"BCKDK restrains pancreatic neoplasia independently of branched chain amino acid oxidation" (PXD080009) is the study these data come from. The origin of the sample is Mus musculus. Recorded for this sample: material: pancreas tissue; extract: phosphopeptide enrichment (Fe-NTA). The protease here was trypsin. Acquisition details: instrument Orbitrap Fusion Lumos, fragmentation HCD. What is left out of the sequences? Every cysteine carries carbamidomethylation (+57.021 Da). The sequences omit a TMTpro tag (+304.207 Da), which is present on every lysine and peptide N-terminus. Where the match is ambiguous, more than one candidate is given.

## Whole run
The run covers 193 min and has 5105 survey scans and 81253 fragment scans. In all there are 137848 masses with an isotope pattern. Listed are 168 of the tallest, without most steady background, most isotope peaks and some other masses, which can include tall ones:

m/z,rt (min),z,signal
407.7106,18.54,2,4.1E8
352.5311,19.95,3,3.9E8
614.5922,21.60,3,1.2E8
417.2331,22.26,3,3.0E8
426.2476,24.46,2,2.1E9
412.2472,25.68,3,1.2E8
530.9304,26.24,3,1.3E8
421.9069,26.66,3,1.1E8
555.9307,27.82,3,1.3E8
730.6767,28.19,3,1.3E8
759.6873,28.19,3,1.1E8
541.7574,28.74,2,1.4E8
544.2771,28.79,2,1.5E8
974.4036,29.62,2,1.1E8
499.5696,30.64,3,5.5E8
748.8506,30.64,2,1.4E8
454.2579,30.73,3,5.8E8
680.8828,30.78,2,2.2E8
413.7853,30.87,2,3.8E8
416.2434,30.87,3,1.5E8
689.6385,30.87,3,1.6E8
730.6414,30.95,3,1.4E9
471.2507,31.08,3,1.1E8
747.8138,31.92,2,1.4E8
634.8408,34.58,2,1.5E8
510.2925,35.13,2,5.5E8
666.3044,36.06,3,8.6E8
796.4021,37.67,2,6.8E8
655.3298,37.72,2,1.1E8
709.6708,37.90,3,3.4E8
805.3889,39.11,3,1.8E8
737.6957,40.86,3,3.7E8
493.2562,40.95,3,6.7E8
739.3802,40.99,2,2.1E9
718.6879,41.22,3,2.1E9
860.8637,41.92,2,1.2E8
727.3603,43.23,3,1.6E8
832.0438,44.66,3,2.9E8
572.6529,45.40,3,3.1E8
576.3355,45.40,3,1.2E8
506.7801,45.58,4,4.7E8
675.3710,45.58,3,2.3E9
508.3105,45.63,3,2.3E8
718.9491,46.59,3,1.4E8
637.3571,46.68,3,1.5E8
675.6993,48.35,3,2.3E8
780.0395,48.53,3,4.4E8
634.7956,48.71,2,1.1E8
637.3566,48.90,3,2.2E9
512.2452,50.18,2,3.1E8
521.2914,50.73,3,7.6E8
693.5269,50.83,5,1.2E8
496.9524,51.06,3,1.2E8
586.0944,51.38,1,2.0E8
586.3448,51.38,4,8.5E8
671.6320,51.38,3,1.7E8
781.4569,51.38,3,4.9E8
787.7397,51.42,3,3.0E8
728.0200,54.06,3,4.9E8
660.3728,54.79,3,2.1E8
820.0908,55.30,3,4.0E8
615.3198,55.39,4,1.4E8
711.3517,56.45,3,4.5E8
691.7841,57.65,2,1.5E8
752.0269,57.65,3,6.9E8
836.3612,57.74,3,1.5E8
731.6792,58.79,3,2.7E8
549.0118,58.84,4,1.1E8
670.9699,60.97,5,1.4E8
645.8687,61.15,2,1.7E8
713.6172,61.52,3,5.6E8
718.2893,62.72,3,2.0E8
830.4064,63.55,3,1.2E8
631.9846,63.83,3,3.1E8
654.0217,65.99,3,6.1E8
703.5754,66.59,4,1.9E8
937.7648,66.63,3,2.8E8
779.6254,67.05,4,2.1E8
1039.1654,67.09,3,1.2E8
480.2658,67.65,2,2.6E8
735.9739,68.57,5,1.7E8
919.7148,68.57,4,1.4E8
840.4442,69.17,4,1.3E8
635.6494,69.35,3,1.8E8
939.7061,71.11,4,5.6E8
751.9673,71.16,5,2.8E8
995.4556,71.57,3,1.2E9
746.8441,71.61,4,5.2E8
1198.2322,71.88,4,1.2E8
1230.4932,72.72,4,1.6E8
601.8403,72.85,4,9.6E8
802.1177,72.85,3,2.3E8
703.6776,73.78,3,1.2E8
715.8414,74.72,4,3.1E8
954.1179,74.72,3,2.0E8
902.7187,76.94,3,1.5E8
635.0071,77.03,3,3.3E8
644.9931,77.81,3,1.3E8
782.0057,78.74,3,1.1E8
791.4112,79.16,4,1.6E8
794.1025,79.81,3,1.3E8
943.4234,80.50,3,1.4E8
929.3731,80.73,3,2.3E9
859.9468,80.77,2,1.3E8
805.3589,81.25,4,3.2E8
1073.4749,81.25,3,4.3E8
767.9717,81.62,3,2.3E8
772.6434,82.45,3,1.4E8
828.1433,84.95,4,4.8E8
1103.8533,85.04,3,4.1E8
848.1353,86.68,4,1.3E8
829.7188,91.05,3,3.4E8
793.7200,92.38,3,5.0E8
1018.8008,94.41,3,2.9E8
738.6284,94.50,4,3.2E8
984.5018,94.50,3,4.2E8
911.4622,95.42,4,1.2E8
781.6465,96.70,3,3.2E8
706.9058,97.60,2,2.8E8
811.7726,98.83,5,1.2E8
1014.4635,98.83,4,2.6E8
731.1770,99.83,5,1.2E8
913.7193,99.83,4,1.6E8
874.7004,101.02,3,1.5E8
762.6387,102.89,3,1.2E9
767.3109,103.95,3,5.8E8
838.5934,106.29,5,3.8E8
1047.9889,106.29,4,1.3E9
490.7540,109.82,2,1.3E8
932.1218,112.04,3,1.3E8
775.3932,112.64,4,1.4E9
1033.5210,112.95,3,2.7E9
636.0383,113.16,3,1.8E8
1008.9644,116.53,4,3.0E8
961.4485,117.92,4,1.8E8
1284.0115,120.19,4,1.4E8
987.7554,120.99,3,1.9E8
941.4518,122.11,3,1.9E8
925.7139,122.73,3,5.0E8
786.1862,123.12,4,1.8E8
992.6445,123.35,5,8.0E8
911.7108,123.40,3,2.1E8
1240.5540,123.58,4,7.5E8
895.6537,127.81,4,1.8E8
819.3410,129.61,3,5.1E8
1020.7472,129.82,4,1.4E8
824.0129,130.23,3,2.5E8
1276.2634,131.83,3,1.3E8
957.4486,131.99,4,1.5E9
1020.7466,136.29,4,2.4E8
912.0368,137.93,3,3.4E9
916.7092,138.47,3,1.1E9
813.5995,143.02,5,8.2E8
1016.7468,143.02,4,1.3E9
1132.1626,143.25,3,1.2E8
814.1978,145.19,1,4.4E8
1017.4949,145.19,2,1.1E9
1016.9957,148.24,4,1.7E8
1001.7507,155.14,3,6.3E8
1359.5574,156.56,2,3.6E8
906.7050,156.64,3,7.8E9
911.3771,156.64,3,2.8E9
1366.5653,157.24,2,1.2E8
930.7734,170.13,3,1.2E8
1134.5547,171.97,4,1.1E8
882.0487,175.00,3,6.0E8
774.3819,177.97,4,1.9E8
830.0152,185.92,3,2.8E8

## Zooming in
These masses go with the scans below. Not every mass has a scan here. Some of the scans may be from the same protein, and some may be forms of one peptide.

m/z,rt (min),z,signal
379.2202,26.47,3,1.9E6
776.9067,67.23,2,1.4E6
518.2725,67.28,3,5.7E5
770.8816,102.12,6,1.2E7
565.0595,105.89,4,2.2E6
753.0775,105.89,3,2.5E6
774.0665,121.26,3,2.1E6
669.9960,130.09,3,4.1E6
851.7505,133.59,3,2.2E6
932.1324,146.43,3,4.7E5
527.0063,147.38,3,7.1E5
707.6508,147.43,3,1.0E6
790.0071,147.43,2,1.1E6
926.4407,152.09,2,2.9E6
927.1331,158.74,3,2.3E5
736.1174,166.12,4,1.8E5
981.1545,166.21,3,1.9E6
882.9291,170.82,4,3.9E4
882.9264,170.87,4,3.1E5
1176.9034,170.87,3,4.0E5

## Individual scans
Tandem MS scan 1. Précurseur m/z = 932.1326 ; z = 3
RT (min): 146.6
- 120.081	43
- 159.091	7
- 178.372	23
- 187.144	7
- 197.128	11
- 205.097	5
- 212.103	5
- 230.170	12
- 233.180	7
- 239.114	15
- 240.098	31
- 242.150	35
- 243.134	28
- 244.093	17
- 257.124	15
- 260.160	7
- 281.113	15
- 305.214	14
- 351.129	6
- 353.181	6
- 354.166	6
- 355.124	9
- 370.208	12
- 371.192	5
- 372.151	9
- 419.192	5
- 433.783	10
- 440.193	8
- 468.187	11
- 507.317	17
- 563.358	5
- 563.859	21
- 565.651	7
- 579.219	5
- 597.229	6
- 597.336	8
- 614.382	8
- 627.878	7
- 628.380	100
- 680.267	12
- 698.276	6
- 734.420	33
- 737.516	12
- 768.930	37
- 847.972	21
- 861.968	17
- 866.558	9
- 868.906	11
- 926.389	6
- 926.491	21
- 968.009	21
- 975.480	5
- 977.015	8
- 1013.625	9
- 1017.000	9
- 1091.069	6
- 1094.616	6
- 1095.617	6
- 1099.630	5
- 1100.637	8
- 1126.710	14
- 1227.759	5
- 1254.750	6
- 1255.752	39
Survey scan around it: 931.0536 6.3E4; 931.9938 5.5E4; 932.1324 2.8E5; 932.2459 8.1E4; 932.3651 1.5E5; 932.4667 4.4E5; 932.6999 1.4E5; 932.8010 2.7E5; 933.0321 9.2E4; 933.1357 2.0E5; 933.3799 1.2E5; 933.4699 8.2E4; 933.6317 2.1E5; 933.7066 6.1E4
Peak identities: 120.081 [Imm-F] | 159.091 [Imm-W] | 242.150 [y2-H2O] | 243.134 [y2-NH3] | 244.093 [int. DQ] | 257.124 [int. QQ] | 260.160 [y2] | 305.214 [cleaved tag] | 370.208 [y3-H2O] | 371.192 [y3-NH3] | 372.151 [int. DQQ] | 433.783 [b2^2+] | 507.317 [b3^2+] | 563.859 [b4^2+] | 628.380 [b5^2+] | 734.420 [b7^2+] | 737.516 [b1] | 768.930 [b8-H3PO4^2+] | 861.968 [b9-H3PO4^2+] | 866.558 [b2] | 926.491 [b10-H3PO4^2+] | 975.480 [b10^2+] | 977.015 [b11-H3PO4^2+] | 1013.625 [b3] | 1017.000 [b11-H2O^2+] | 1091.069 [b13-H3PO4^2+] | 1126.710 [b4] | 1227.759 [a5] | 1255.752 [b5]
Candidate: KEFLEPDS(ph)WETLDQQQL
Certainty: very strong

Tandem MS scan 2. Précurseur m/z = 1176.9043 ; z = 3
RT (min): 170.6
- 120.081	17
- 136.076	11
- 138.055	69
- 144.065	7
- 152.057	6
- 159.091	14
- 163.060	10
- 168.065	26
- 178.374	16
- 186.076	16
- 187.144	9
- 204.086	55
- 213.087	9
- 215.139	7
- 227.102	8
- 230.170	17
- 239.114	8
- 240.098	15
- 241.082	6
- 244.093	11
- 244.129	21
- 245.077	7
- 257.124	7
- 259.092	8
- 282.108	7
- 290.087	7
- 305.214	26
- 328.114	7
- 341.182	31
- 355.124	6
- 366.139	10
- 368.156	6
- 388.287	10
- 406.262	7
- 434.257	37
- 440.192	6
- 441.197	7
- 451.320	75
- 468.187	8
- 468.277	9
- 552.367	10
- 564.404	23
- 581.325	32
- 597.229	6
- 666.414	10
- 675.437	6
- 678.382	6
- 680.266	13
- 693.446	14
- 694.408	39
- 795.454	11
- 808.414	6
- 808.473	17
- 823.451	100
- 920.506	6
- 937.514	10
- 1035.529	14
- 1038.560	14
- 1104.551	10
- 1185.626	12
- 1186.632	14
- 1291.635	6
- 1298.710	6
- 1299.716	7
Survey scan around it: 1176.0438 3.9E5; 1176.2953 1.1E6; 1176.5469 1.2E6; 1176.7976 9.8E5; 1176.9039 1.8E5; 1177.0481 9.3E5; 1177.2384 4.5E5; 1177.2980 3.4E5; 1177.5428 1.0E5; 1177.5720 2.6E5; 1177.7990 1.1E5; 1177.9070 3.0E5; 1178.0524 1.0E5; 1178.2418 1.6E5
Peak identities: 120.081 [Imm-F] | 159.091 [Imm-W] | 187.144 [int. TL-CO] | 213.087 [int. PD] | 215.139 [int. TL] | 227.102 [int. EP] | 244.093 [int. DQ] | 245.077 [int. ED] | 257.124 [int. QQ] | 305.214 [cleaved tag] | 406.262 [a1] | 434.257 [b1] | 451.320 [y1] | 564.404 [y2] | 581.325 [b2] | 666.414 [a3] | 675.437 [y3-H2O] | 693.446 [y3] | 694.408 [b3] | 795.454 [a4] | 808.473 [y4] | 823.451 [b4] | 920.506 [b5] | 937.514 [y5] | 1035.529 [b6] | 1038.560 [y6] | 1104.551 [b7-H3PO4] | 1185.626 [y7] | 1186.632 [y7 iso1] | 1298.710 [y8] | 1299.716 [y8 iso1]
Candidate: EFLEPDS(ph)WETLDQQQLFTEDELK
Certainty: strong
Close rivals: EFLEPDSWET(ph)LDQQQLFTEDELK (very weak)

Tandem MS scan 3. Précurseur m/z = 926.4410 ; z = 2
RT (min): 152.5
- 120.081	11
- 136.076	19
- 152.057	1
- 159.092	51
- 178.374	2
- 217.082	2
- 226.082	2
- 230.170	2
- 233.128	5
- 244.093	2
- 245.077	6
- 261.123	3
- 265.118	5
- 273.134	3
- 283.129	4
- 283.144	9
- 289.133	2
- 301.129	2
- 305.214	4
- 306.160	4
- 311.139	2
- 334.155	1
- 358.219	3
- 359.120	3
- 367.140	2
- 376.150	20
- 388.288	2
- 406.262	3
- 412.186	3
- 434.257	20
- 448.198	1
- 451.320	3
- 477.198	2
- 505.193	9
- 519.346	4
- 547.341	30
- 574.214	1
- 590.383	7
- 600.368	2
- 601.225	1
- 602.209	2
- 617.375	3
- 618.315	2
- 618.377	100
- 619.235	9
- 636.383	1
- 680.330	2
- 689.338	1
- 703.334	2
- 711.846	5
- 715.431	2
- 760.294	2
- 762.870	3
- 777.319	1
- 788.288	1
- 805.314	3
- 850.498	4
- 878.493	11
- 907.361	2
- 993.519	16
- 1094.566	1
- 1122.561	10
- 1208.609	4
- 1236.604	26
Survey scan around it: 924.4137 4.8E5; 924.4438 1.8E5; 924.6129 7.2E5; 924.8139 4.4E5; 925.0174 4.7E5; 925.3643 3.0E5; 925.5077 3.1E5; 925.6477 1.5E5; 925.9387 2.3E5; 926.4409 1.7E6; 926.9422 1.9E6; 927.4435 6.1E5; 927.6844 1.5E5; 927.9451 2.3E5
Peak identities: 120.081 [Imm-F] | 136.076 [Imm-Y] | 159.092 [Imm-W] | 217.082 [int. DE-CO] | 226.082 [int. EN-H2O] | 233.128 [int. PY-CO] | 244.093 [int. EN] | 245.077 [int. DE] | 261.123 [int. PY] | 265.118 [y2-H2O] | 273.134 [int. NW-CO] | 283.129 [y2] | 283.144 [int. FY-CO] | 301.129 [int. NW] | 305.214 [cleaved tag] | 306.160 [int. WF-CO] | 311.139 [int. FY] | 334.155 [int. WF] | 359.120 [int. DEN] | 376.150 [int. PYD] | 406.262 [a1] | 412.186 [y3-H2O] | 434.257 [b1] | 448.198 [int. NWF] | 505.193 [int. PYDE] | 519.346 [a2] | 547.341 [b2] | 590.383 [a3] | 600.368 [b3-H2O] | 618.377 [b3] | 619.235 [int. PYDEN] | 715.431 [b4] | 805.314 [int. PYDENW] | 850.498 [a5] | 878.493 [b5] | 993.519 [b6] | 1094.566 [a7] | 1122.561 [b7] | 1208.609 [a8] | 1236.604 [b8]
Candidate: ELAPYDENWFYT
Certainty: very strong

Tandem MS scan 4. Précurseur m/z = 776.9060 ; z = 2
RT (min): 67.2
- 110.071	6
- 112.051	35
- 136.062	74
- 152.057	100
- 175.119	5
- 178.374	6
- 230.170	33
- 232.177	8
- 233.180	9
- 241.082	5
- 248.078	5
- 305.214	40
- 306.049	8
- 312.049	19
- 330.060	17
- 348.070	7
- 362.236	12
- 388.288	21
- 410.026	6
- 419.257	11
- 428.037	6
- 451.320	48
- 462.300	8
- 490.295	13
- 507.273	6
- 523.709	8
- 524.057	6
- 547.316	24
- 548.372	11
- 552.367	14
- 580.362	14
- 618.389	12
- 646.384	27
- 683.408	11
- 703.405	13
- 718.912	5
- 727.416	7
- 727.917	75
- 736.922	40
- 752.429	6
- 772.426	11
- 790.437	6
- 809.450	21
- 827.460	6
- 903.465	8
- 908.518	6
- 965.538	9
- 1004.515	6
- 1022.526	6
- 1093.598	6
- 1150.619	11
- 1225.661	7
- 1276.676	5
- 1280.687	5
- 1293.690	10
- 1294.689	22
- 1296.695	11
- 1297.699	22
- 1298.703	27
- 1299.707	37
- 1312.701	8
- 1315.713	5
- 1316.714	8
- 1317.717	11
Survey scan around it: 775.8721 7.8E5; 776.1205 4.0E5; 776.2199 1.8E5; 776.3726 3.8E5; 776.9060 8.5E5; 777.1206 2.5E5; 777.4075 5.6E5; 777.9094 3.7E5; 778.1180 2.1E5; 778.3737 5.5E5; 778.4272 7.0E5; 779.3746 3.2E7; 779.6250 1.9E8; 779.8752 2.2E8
Peak identities: 305.214 [cleaved tag] | 362.236 [b1] | 419.257 [b2] | 451.320 [y1] | 462.300 [a3] | 490.295 [b3] | 547.316 [b4] | 552.367 [y2] | 618.389 [a5] | 646.384 [b5] | 683.408 [y3] | 703.405 [b6] | 727.917 [parent-H3PO4^2+] | 752.429 [y4-H3PO4] | 772.426 [b7-H3PO4] | 809.450 [y5-H3PO4] | 903.465 [b8-H3PO4] | 908.518 [y6-H3PO4] | 965.538 [y7-H3PO4] | 1004.515 [b9-H3PO4] | 1093.598 [y9-H3PO4]
Candidate: GGAGVGS(ph)MTK
Certainty: very strong

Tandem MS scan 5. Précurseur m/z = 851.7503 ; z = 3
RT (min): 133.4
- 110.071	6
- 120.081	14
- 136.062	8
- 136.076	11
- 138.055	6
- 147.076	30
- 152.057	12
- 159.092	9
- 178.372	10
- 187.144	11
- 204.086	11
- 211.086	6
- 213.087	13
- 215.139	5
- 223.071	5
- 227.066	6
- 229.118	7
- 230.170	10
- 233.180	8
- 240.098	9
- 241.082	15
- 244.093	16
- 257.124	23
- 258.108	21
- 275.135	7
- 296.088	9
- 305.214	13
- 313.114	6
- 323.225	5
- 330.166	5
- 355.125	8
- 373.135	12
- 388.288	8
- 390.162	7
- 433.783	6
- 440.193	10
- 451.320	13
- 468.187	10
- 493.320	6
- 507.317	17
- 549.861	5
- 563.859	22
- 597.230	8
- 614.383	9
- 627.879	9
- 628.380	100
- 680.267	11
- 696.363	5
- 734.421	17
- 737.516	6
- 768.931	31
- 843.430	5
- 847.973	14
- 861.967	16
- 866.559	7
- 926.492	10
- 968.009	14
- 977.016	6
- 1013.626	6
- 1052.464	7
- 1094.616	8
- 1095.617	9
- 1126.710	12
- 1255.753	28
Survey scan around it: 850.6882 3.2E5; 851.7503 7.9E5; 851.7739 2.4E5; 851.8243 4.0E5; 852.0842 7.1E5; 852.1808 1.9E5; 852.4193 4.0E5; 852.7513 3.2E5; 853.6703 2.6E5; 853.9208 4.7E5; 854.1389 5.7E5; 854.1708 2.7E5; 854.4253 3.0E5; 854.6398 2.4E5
Relative to scan 1, the neutral mass is about 241.15 Da lighter. Shared peaks include that scan's b2^2+, b3, b3^2+, b4, b4^2+, b5, b5^2+ and b7^2+.
Peak identities: 120.081 [Imm-F] | 147.076 [y1] | 159.092 [Imm-W] | 187.144 [int. TL-CO] | 213.087 [int. PD] | 215.139 [int. TL] | 229.118 [int. LD] | 244.093 [int. DQ] | 257.124 [y2-H2O] | 258.108 [y2-NH3] | 275.135 [y2] | 305.214 [cleaved tag] | 330.166 [int. TLD] | 373.135 [y3-NH3] | 390.162 [y3] | 433.783 [b2^2+] | 507.317 [b3^2+] | 563.859 [b4^2+] | 628.380 [b5^2+] | 734.421 [b7^2+] | 737.516 [b1] | 768.931 [b8-H3PO4^2+] | 861.967 [b9-H3PO4^2+] | 866.559 [b2] | 926.492 [b10-H3PO4^2+] | 977.016 [b11-H3PO4^2+] | 1013.626 [b3] | 1126.710 [b4] | 1255.753 [b5]
Candidate: KEFLEPDS(ph)WETLDQQ
Certainty: very strong

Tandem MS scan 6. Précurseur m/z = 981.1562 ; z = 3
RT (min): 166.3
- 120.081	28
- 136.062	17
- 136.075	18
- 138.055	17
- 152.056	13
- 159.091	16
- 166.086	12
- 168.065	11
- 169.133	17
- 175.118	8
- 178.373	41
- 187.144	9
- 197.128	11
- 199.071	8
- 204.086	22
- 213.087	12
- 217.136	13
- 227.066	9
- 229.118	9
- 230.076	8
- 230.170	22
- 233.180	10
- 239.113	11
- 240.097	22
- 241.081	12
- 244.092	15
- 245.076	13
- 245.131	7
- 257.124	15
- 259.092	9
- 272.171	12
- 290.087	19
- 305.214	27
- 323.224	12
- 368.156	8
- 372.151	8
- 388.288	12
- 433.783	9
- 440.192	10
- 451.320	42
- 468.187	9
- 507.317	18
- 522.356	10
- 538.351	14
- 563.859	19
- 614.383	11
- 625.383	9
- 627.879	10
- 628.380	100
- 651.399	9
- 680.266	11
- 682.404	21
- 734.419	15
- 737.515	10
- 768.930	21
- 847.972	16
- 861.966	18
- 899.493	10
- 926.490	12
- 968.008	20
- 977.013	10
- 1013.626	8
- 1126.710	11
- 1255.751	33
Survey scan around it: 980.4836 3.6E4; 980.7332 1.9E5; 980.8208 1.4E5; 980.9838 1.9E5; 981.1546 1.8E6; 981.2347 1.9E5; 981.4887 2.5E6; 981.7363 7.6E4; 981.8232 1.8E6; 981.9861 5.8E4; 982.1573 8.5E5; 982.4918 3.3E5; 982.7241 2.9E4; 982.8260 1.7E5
Relative to scan 1, this peptide measures about 147.07 Da heavier. The peaks in common include that scan's b2^2+, b3, b3^2+, b4, b4^2+, b5, b5^2+ and b7^2+.
Peak identities: 120.081 [Imm-F] | 159.091 [Imm-W] | 166.086 [y1] | 305.214 [cleaved tag] | 372.151 [int. DQQ] | 433.783 [b2^2+] | 507.317 [b3^2+] | 563.859 [b4^2+] | 628.380 [b5^2+] | 734.419 [b7^2+] | 737.515 [b1] | 768.930 [b8-H3PO4^2+] | 861.966 [b9-H3PO4^2+] | 926.490 [b10-H3PO4^2+] | 977.013 [b11-H3PO4^2+] | 1013.626 [b3] | 1126.710 [b4] | 1255.751 [b5]
Candidate: KEFLEPDS(ph)WETLDQQQLF
Certainty: very strong

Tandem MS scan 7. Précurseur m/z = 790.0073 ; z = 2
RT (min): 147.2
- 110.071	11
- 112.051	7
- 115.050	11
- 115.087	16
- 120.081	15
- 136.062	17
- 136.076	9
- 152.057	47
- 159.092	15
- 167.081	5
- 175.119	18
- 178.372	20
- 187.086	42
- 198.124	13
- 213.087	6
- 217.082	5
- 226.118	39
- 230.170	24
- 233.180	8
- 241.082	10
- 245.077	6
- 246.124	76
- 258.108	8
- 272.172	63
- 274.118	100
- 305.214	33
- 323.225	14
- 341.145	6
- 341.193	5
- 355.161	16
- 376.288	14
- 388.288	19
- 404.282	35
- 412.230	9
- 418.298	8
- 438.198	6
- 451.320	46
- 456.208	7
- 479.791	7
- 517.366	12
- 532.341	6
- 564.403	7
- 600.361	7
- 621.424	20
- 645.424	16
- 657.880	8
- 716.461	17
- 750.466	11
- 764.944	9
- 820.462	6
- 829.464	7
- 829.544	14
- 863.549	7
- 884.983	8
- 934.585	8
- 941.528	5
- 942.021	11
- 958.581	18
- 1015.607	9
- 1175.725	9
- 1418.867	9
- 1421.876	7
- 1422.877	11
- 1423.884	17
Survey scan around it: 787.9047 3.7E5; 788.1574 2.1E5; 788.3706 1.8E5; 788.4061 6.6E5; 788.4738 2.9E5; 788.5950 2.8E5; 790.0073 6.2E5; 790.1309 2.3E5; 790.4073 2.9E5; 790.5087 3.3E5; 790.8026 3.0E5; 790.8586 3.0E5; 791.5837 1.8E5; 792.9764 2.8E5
Peak identities: 305.214 [cleaved tag] | 376.288 [a1] | 404.282 [b1] | 451.320 [y1] | 517.366 [b2] | 564.403 [y2] | 621.424 [y3] | 645.424 [b3] | 716.461 [b4] | 750.466 [y4] | 829.544 [b5] | 863.549 [y5] | 934.585 [y6] | 958.581 [b6] | 1015.607 [b7] | 1175.725 [y8]
Candidate: VLQALEGLK
Certainty: very strong

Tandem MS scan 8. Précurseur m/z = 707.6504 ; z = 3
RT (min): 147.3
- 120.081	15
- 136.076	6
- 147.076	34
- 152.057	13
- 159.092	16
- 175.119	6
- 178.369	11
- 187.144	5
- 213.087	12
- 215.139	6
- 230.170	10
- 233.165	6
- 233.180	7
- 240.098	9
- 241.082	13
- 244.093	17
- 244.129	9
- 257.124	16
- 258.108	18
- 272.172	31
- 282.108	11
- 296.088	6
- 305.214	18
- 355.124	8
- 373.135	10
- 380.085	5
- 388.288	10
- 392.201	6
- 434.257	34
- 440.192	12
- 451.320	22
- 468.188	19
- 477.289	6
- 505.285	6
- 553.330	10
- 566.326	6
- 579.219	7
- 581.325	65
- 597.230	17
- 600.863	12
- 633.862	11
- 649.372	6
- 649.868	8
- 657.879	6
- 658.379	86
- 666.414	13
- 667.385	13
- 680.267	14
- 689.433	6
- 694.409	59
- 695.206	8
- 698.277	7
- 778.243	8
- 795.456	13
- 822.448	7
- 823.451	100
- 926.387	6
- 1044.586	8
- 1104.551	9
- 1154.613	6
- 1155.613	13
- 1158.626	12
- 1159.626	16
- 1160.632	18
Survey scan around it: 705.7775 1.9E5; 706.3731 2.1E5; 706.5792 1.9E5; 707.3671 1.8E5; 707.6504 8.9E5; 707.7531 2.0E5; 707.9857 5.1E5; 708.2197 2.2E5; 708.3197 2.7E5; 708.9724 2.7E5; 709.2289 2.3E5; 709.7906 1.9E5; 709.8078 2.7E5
Compared with scan 5, the neutral mass is about 432.30 Da lighter. The peaks in common include that scan's y1. Shifted by that mass: scan 5's b2 to 434.257 (b1 here), b3 to 581.325 (b2 here), b4 to 694.409 (b3 here), b5 to 823.451 (b4 here).
Peak identities: 120.081 [Imm-F] | 147.076 [y1] | 159.092 [Imm-W] | 257.124 [y2-H2O] | 258.108 [y2-NH3] | 305.214 [cleaved tag] | 373.135 [y3-NH3] | 380.085 [int. PDS(ph)] | 434.257 [b1] | 553.330 [a2] | 581.325 [b2] | 666.414 [a3] | 694.409 [b3] | 695.206 [int. PDS(ph)WE] | 795.456 [a4] | 823.451 [b4] | 1104.551 [b7-H3PO4]
Candidate: EFLEPDS(ph)WETLDQQ
Certainty: moderate
Close rivals: EFLEPDSWET(ph)LDQQ (very weak)

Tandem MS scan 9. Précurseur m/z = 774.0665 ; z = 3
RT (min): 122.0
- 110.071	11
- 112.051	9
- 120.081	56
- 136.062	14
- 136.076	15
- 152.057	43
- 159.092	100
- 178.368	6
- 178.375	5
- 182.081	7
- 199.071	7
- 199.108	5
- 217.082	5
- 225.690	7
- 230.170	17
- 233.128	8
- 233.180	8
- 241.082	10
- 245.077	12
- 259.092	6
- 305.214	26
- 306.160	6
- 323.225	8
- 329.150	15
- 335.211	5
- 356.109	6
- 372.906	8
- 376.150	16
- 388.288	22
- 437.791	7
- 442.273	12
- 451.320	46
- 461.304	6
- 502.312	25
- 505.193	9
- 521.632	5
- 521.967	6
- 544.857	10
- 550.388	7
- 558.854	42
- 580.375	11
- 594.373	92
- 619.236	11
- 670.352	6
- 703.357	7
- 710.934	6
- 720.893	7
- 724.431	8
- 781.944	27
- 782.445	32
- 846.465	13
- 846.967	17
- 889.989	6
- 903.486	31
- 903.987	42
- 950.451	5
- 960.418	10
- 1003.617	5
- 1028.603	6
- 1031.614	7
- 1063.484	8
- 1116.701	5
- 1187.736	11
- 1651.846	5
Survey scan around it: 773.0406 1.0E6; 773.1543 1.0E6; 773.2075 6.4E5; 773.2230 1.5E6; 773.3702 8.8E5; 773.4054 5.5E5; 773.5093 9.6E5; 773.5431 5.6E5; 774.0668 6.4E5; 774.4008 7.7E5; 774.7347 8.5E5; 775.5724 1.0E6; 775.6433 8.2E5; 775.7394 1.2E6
Peak identities: 110.071 [Imm-H] | 120.081 [Imm-F] | 136.076 [Imm-Y] | 159.092 [Imm-W] | 182.081 [y1] | 217.082 [int. DE-CO] | 245.077 [int. DE] | 305.214 [cleaved tag] | 329.150 [y2] | 376.150 [int. PYD] | 437.791 [b2^2+] | 442.273 [b1] | 502.312 [b3^2+] | 505.193 [int. PYDE] | 558.854 [b4^2+] | 594.373 [b5^2+] | 619.236 [int. PYDEN] | 724.431 [b7^2+] | 781.944 [b8^2+] | 782.445 [b8^2+ iso1] | 846.465 [b9^2+] | 846.967 [b9^2+ iso1] | 903.486 [b10^2+] | 903.987 [b10^2+ iso1] | 1003.617 [b3] | 1116.701 [b4] | 1187.736 [b5]
Candidate: HKELAPYDENWFY
Certainty: very strong

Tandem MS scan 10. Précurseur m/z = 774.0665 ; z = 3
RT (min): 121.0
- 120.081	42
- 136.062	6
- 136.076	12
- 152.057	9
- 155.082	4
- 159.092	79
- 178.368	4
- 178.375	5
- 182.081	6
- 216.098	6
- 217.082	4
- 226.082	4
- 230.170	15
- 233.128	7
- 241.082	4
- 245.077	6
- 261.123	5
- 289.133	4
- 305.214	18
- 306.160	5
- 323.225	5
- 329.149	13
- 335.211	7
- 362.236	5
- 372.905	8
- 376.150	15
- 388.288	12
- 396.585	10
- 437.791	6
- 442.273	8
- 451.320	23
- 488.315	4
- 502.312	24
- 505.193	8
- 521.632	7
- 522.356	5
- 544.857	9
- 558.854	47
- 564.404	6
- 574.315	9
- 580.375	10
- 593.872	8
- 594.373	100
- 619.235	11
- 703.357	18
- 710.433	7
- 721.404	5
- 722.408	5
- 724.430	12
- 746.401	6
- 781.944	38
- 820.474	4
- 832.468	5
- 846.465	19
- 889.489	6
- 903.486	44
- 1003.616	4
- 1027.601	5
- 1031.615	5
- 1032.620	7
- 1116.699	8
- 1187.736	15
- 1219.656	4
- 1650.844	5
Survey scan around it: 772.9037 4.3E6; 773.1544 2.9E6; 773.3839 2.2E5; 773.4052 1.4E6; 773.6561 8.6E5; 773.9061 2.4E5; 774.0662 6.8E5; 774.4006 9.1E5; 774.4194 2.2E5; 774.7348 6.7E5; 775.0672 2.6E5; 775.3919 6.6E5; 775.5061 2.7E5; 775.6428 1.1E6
Same precursor as scan 9. Shared peaks include that scan's b5, b5^2+, b7^2+, b8^2+, b9^2+, b10^2+, y1 and y2.
Peak identities: 120.081 [Imm-F] | 136.076 [Imm-Y] | 159.092 [Imm-W] | 182.081 [y1] | 217.082 [int. DE-CO] | 233.128 [int. PY-CO] | 245.077 [int. DE] | 261.123 [int. PY] | 305.214 [cleaved tag] | 329.149 [y2] | 376.150 [int. PYD] | 437.791 [b2^2+] | 442.273 [b1] | 502.312 [b3^2+] | 505.193 [int. PYDE] | 558.854 [b4^2+] | 594.373 [b5^2+] | 619.235 [int. PYDEN] | 724.430 [b7^2+] | 781.944 [b8^2+] | 846.465 [b9^2+] | 903.486 [b10^2+] | 1003.616 [b3] | 1116.699 [b4] | 1187.736 [b5]
Candidate: HKELAPYDENWFY
Certainty: very strong

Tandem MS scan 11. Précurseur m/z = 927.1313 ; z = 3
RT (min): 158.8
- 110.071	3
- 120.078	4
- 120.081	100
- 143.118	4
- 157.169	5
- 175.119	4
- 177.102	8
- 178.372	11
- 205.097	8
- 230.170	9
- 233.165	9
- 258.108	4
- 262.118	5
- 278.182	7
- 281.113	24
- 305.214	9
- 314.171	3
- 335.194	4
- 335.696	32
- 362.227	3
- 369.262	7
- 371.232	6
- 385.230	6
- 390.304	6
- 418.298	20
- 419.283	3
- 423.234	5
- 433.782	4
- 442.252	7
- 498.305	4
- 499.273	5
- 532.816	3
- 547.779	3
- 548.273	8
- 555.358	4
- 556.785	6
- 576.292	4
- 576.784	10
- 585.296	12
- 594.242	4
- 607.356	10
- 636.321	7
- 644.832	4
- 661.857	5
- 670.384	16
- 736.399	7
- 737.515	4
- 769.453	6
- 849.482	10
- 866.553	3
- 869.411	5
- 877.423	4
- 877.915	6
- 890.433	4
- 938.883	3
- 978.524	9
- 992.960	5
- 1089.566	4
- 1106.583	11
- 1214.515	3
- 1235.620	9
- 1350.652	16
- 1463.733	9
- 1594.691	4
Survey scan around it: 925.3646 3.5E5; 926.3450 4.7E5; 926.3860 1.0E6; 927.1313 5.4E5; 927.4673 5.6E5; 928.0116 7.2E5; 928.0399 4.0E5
Peak identities: 110.071 [Imm-H] | 120.081 [Imm-F] | 175.119 [y1] | 177.102 [int. GF-CO] | 205.097 [int. GF] | 258.108 [int. EQ] | 278.182 [b2^2+] | 305.214 [cleaved tag] | 314.171 [int. LEA] | 335.696 [b3^2+] | 385.230 [b4^2+] | 390.304 [a1] | 418.298 [b1] | 423.234 [y3] | 442.252 [b5^2+] | 499.273 [b6^2+] | 547.779 [b7-H2O^2+] | 548.273 [b7-NH3^2+] | 555.358 [b2] | 556.785 [b7^2+] | 576.292 [b8-H2O^2+] | 576.784 [b8-NH3^2+] | 585.296 [b8^2+] | 607.356 [y5] | 670.384 [b3] | 736.399 [y6] | 769.453 [b4] | 849.482 [y7] | 978.524 [y8] | 1089.566 [y9-NH3] | 1106.583 [y9] | 1235.620 [y10] | 1350.652 [y11] | 1463.733 [y12]
Candidate: LHDVNNDGFLDEQELEALFTR
Certainty: very strong

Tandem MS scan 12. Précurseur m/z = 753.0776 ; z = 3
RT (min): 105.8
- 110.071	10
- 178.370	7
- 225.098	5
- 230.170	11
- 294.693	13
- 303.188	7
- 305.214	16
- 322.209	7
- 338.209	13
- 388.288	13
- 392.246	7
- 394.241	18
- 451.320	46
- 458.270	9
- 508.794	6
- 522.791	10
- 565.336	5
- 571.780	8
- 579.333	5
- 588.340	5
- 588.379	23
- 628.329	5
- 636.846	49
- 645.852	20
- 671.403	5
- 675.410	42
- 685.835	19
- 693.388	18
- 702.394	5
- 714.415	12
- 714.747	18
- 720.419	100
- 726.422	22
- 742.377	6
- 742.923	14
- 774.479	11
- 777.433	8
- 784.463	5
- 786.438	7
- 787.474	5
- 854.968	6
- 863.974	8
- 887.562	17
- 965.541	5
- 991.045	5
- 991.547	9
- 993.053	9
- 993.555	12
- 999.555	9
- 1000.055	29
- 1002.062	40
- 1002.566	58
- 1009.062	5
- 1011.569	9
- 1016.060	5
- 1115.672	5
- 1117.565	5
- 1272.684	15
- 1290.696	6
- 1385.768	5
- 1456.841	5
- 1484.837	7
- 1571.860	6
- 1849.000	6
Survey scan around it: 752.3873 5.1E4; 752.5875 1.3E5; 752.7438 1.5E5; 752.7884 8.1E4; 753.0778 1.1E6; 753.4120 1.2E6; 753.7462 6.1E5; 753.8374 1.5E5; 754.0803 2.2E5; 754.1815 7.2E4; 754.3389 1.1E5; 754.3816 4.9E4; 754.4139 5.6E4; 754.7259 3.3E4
Peak identities: 110.071 [Imm-H] | 225.098 [int. SH] | 294.693 [y2^2+] | 303.188 [b3^2+] | 305.214 [cleaved tag] | 338.209 [y3^2+] | 392.246 [b1] | 394.241 [b5-H3PO4^2+] | 451.320 [y1] | 458.270 [b6-H3PO4^2+] | 522.791 [b7-H3PO4^2+] | 571.780 [b7^2+] | 579.333 [b8-H3PO4^2+] | 588.340 [b3-NH3] | 588.379 [y2] | 636.846 [b9-H3PO4^2+] | 675.410 [y3] | 685.835 [b9^2+] | 693.388 [b10-H3PO4^2+] | 720.419 [parent-H3PO4^3+] | 742.377 [b10^2+] | 742.923 [b11-H3PO4^2+] | 774.479 [y4] | 786.438 [b12-H3PO4^2+] | 787.474 [b5-H3PO4] | 854.968 [b13-H3PO4^2+] | 887.562 [y5] | 1115.672 [y7] | 1272.684 [b9-H3PO4] | 1385.768 [b10-H3PO4] | 1484.837 [b11-H3PO4] | 1571.860 [b12-H3PO4]
Candidate: SGRLS(ph)QELDLVSHK
Certainty: very strong

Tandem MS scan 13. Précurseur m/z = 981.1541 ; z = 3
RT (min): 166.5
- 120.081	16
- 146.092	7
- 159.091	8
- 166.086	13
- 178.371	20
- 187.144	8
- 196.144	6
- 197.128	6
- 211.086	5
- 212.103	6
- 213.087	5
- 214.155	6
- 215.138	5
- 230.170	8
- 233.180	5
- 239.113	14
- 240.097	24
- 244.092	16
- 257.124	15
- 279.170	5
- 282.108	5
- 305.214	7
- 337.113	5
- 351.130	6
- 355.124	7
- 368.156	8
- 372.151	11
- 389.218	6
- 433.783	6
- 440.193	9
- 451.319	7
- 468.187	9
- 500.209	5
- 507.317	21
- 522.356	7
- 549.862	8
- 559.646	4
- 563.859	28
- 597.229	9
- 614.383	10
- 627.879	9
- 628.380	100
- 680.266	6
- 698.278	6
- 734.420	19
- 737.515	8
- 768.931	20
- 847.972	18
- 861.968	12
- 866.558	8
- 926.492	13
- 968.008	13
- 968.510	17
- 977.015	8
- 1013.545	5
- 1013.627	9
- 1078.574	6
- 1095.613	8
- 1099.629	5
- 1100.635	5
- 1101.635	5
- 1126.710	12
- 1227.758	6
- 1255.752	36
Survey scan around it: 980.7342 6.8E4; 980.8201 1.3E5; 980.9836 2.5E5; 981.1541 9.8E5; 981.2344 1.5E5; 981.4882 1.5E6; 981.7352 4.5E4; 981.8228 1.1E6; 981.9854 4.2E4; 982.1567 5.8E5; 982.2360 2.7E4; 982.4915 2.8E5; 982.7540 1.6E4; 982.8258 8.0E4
The same precursor as scan 6 and at about the same time. Shared peaks include that scan's b3, b3^2+, b4, b4^2+, b5, b5^2+, b7^2+ and y1.
Peak identities: 120.081 [Imm-F] | 159.091 [Imm-W] | 166.086 [y1] | 187.144 [int. TL-CO] | 197.128 [int. TL-H2O] | 213.087 [int. PD] | 215.138 [int. TL] | 244.092 [int. DQ] | 257.124 [int. QQ] | 279.170 [y2] | 305.214 [cleaved tag] | 372.151 [int. DQQ] | 389.218 [y3-H2O] | 433.783 [b2^2+] | 500.209 [int. DQQQ] | 507.317 [b3^2+] | 563.859 [b4^2+] | 628.380 [b5^2+] | 734.420 [b7^2+] | 737.515 [b1] | 768.931 [b8-H3PO4^2+] | 861.968 [b9-H3PO4^2+] | 866.558 [b2] | 926.492 [b10-H3PO4^2+] | 977.015 [b11-H3PO4^2+] | 1013.627 [b3] | 1126.710 [b4] | 1227.758 [a5] | 1255.752 [b5]
Candidate: KEFLEPDS(ph)WETLDQQQLF
Certainty: very strong

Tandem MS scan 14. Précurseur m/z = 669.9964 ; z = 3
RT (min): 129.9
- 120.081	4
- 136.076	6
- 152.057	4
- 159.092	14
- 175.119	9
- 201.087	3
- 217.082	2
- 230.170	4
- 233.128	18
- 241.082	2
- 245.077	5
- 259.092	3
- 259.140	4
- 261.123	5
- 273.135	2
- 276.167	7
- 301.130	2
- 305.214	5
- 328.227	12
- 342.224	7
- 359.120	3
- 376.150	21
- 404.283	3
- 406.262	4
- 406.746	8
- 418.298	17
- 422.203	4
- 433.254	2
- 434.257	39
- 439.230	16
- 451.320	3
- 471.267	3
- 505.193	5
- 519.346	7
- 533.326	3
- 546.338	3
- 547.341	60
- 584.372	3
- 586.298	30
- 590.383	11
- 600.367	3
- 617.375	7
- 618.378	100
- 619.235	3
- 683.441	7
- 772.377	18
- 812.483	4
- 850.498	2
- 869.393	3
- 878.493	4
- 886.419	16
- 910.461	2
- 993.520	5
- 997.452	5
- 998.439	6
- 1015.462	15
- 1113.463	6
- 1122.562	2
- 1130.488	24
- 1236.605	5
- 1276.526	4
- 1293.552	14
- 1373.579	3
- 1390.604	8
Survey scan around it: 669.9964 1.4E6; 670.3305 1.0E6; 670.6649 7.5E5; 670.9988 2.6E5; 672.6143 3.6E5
Relative to scan 3, the neutral mass is about 156.10 Da heavier. Shared peaks include scan 3's b1, b2, b3, b5, b6, b7 and b8. Moved by the same mass: scan 3's y2 to 439.230 (y3 here).
Peak identities: 120.081 [Imm-F] | 136.076 [Imm-Y] | 159.092 [Imm-W] | 175.119 [y1] | 217.082 [int. DE-CO] | 233.128 [int. PY-CO] | 245.077 [int. DE] | 259.140 [y2-NH3] | 261.123 [int. PY] | 273.135 [int. NW-CO] | 276.167 [y2] | 301.130 [int. NW] | 305.214 [cleaved tag] | 359.120 [int. DEN] | 376.150 [int. PYD] | 406.262 [a1] | 422.203 [y3-NH3] | 434.257 [b1] | 439.230 [y3] | 505.193 [int. PYDE] | 519.346 [a2] | 547.341 [b2] | 586.298 [y4] | 590.383 [a3] | 600.367 [b3-H2O] | 618.378 [b3] | 619.235 [int. PYDEN] | 772.377 [y5] | 850.498 [a5] | 869.393 [y6-NH3] | 878.493 [b5] | 886.419 [y6] | 993.520 [b6] | 997.452 [y7-H2O] | 998.439 [y7-NH3] | 1015.462 [y7] | 1113.463 [y8-NH3] | 1122.562 [b7] | 1130.488 [y8] | 1236.605 [b8] | 1276.526 [y9-NH3] | 1293.552 [y9] | 1373.579 [y10-NH3] | 1390.604 [y10]
Candidate: ELAPYDENWFYTR
Certainty: very strong

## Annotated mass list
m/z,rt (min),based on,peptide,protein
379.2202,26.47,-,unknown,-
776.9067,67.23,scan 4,GGAGVGS(ph)MTK,Rps19
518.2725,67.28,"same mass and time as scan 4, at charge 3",GGAGVGS(ph)MTK,Rps19
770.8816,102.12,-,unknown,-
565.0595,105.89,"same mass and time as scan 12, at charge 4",SGRLS(ph)QELDLVSHK,Nucb2
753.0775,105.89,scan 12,SGRLS(ph)QELDLVSHK,Nucb2
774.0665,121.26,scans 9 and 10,HKELAPYDENWFY,Rps19
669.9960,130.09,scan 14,ELAPYDENWFYTR,Rps19
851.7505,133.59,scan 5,KEFLEPDS(ph)WETLDQQ,Nucb2
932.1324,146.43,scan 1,KEFLEPDS(ph)WETLDQQQL,Nucb2
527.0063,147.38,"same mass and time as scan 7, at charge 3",VLQALEGLK,Rps19
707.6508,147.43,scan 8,EFLEPDS(ph)WETLDQQ (site uncertain),Nucb2
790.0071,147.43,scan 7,VLQALEGLK,Rps19
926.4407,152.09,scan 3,ELAPYDENWFYT,Rps19
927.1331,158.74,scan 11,LHDVNNDGFLDEQELEALFTR,Nucb2
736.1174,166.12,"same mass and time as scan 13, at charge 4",KEFLEPDS(ph)WETLDQQQLF,Nucb2
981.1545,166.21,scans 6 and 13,KEFLEPDS(ph)WETLDQQQLF,Nucb2
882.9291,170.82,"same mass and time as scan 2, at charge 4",EFLEPDS(ph)WETLDQQQLFTEDELK (site uncertain),Nucb2
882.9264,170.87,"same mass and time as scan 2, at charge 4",EFLEPDS(ph)WETLDQQQLFTEDELK (site uncertain),Nucb2
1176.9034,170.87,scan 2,EFLEPDS(ph)WETLDQQQLFTEDELK (site uncertain),Nucb2

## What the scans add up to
- Scans 1, 2, 5, 6, 8, 11, 12 and 13: 7 peptides of Nucleobindin-2 (Nucb2, P81117). These scans cover residues 85-98, 252-272 and 325-348 of its 420 residues.
- Scans 3, 4, 7, 9, 10 and 14: 5 peptides of Small ribosomal subunit protein eS19 (Rps19, Q9CZX8). These scans cover residues 42-56, 68-77 and 103-111 of its 145 residues.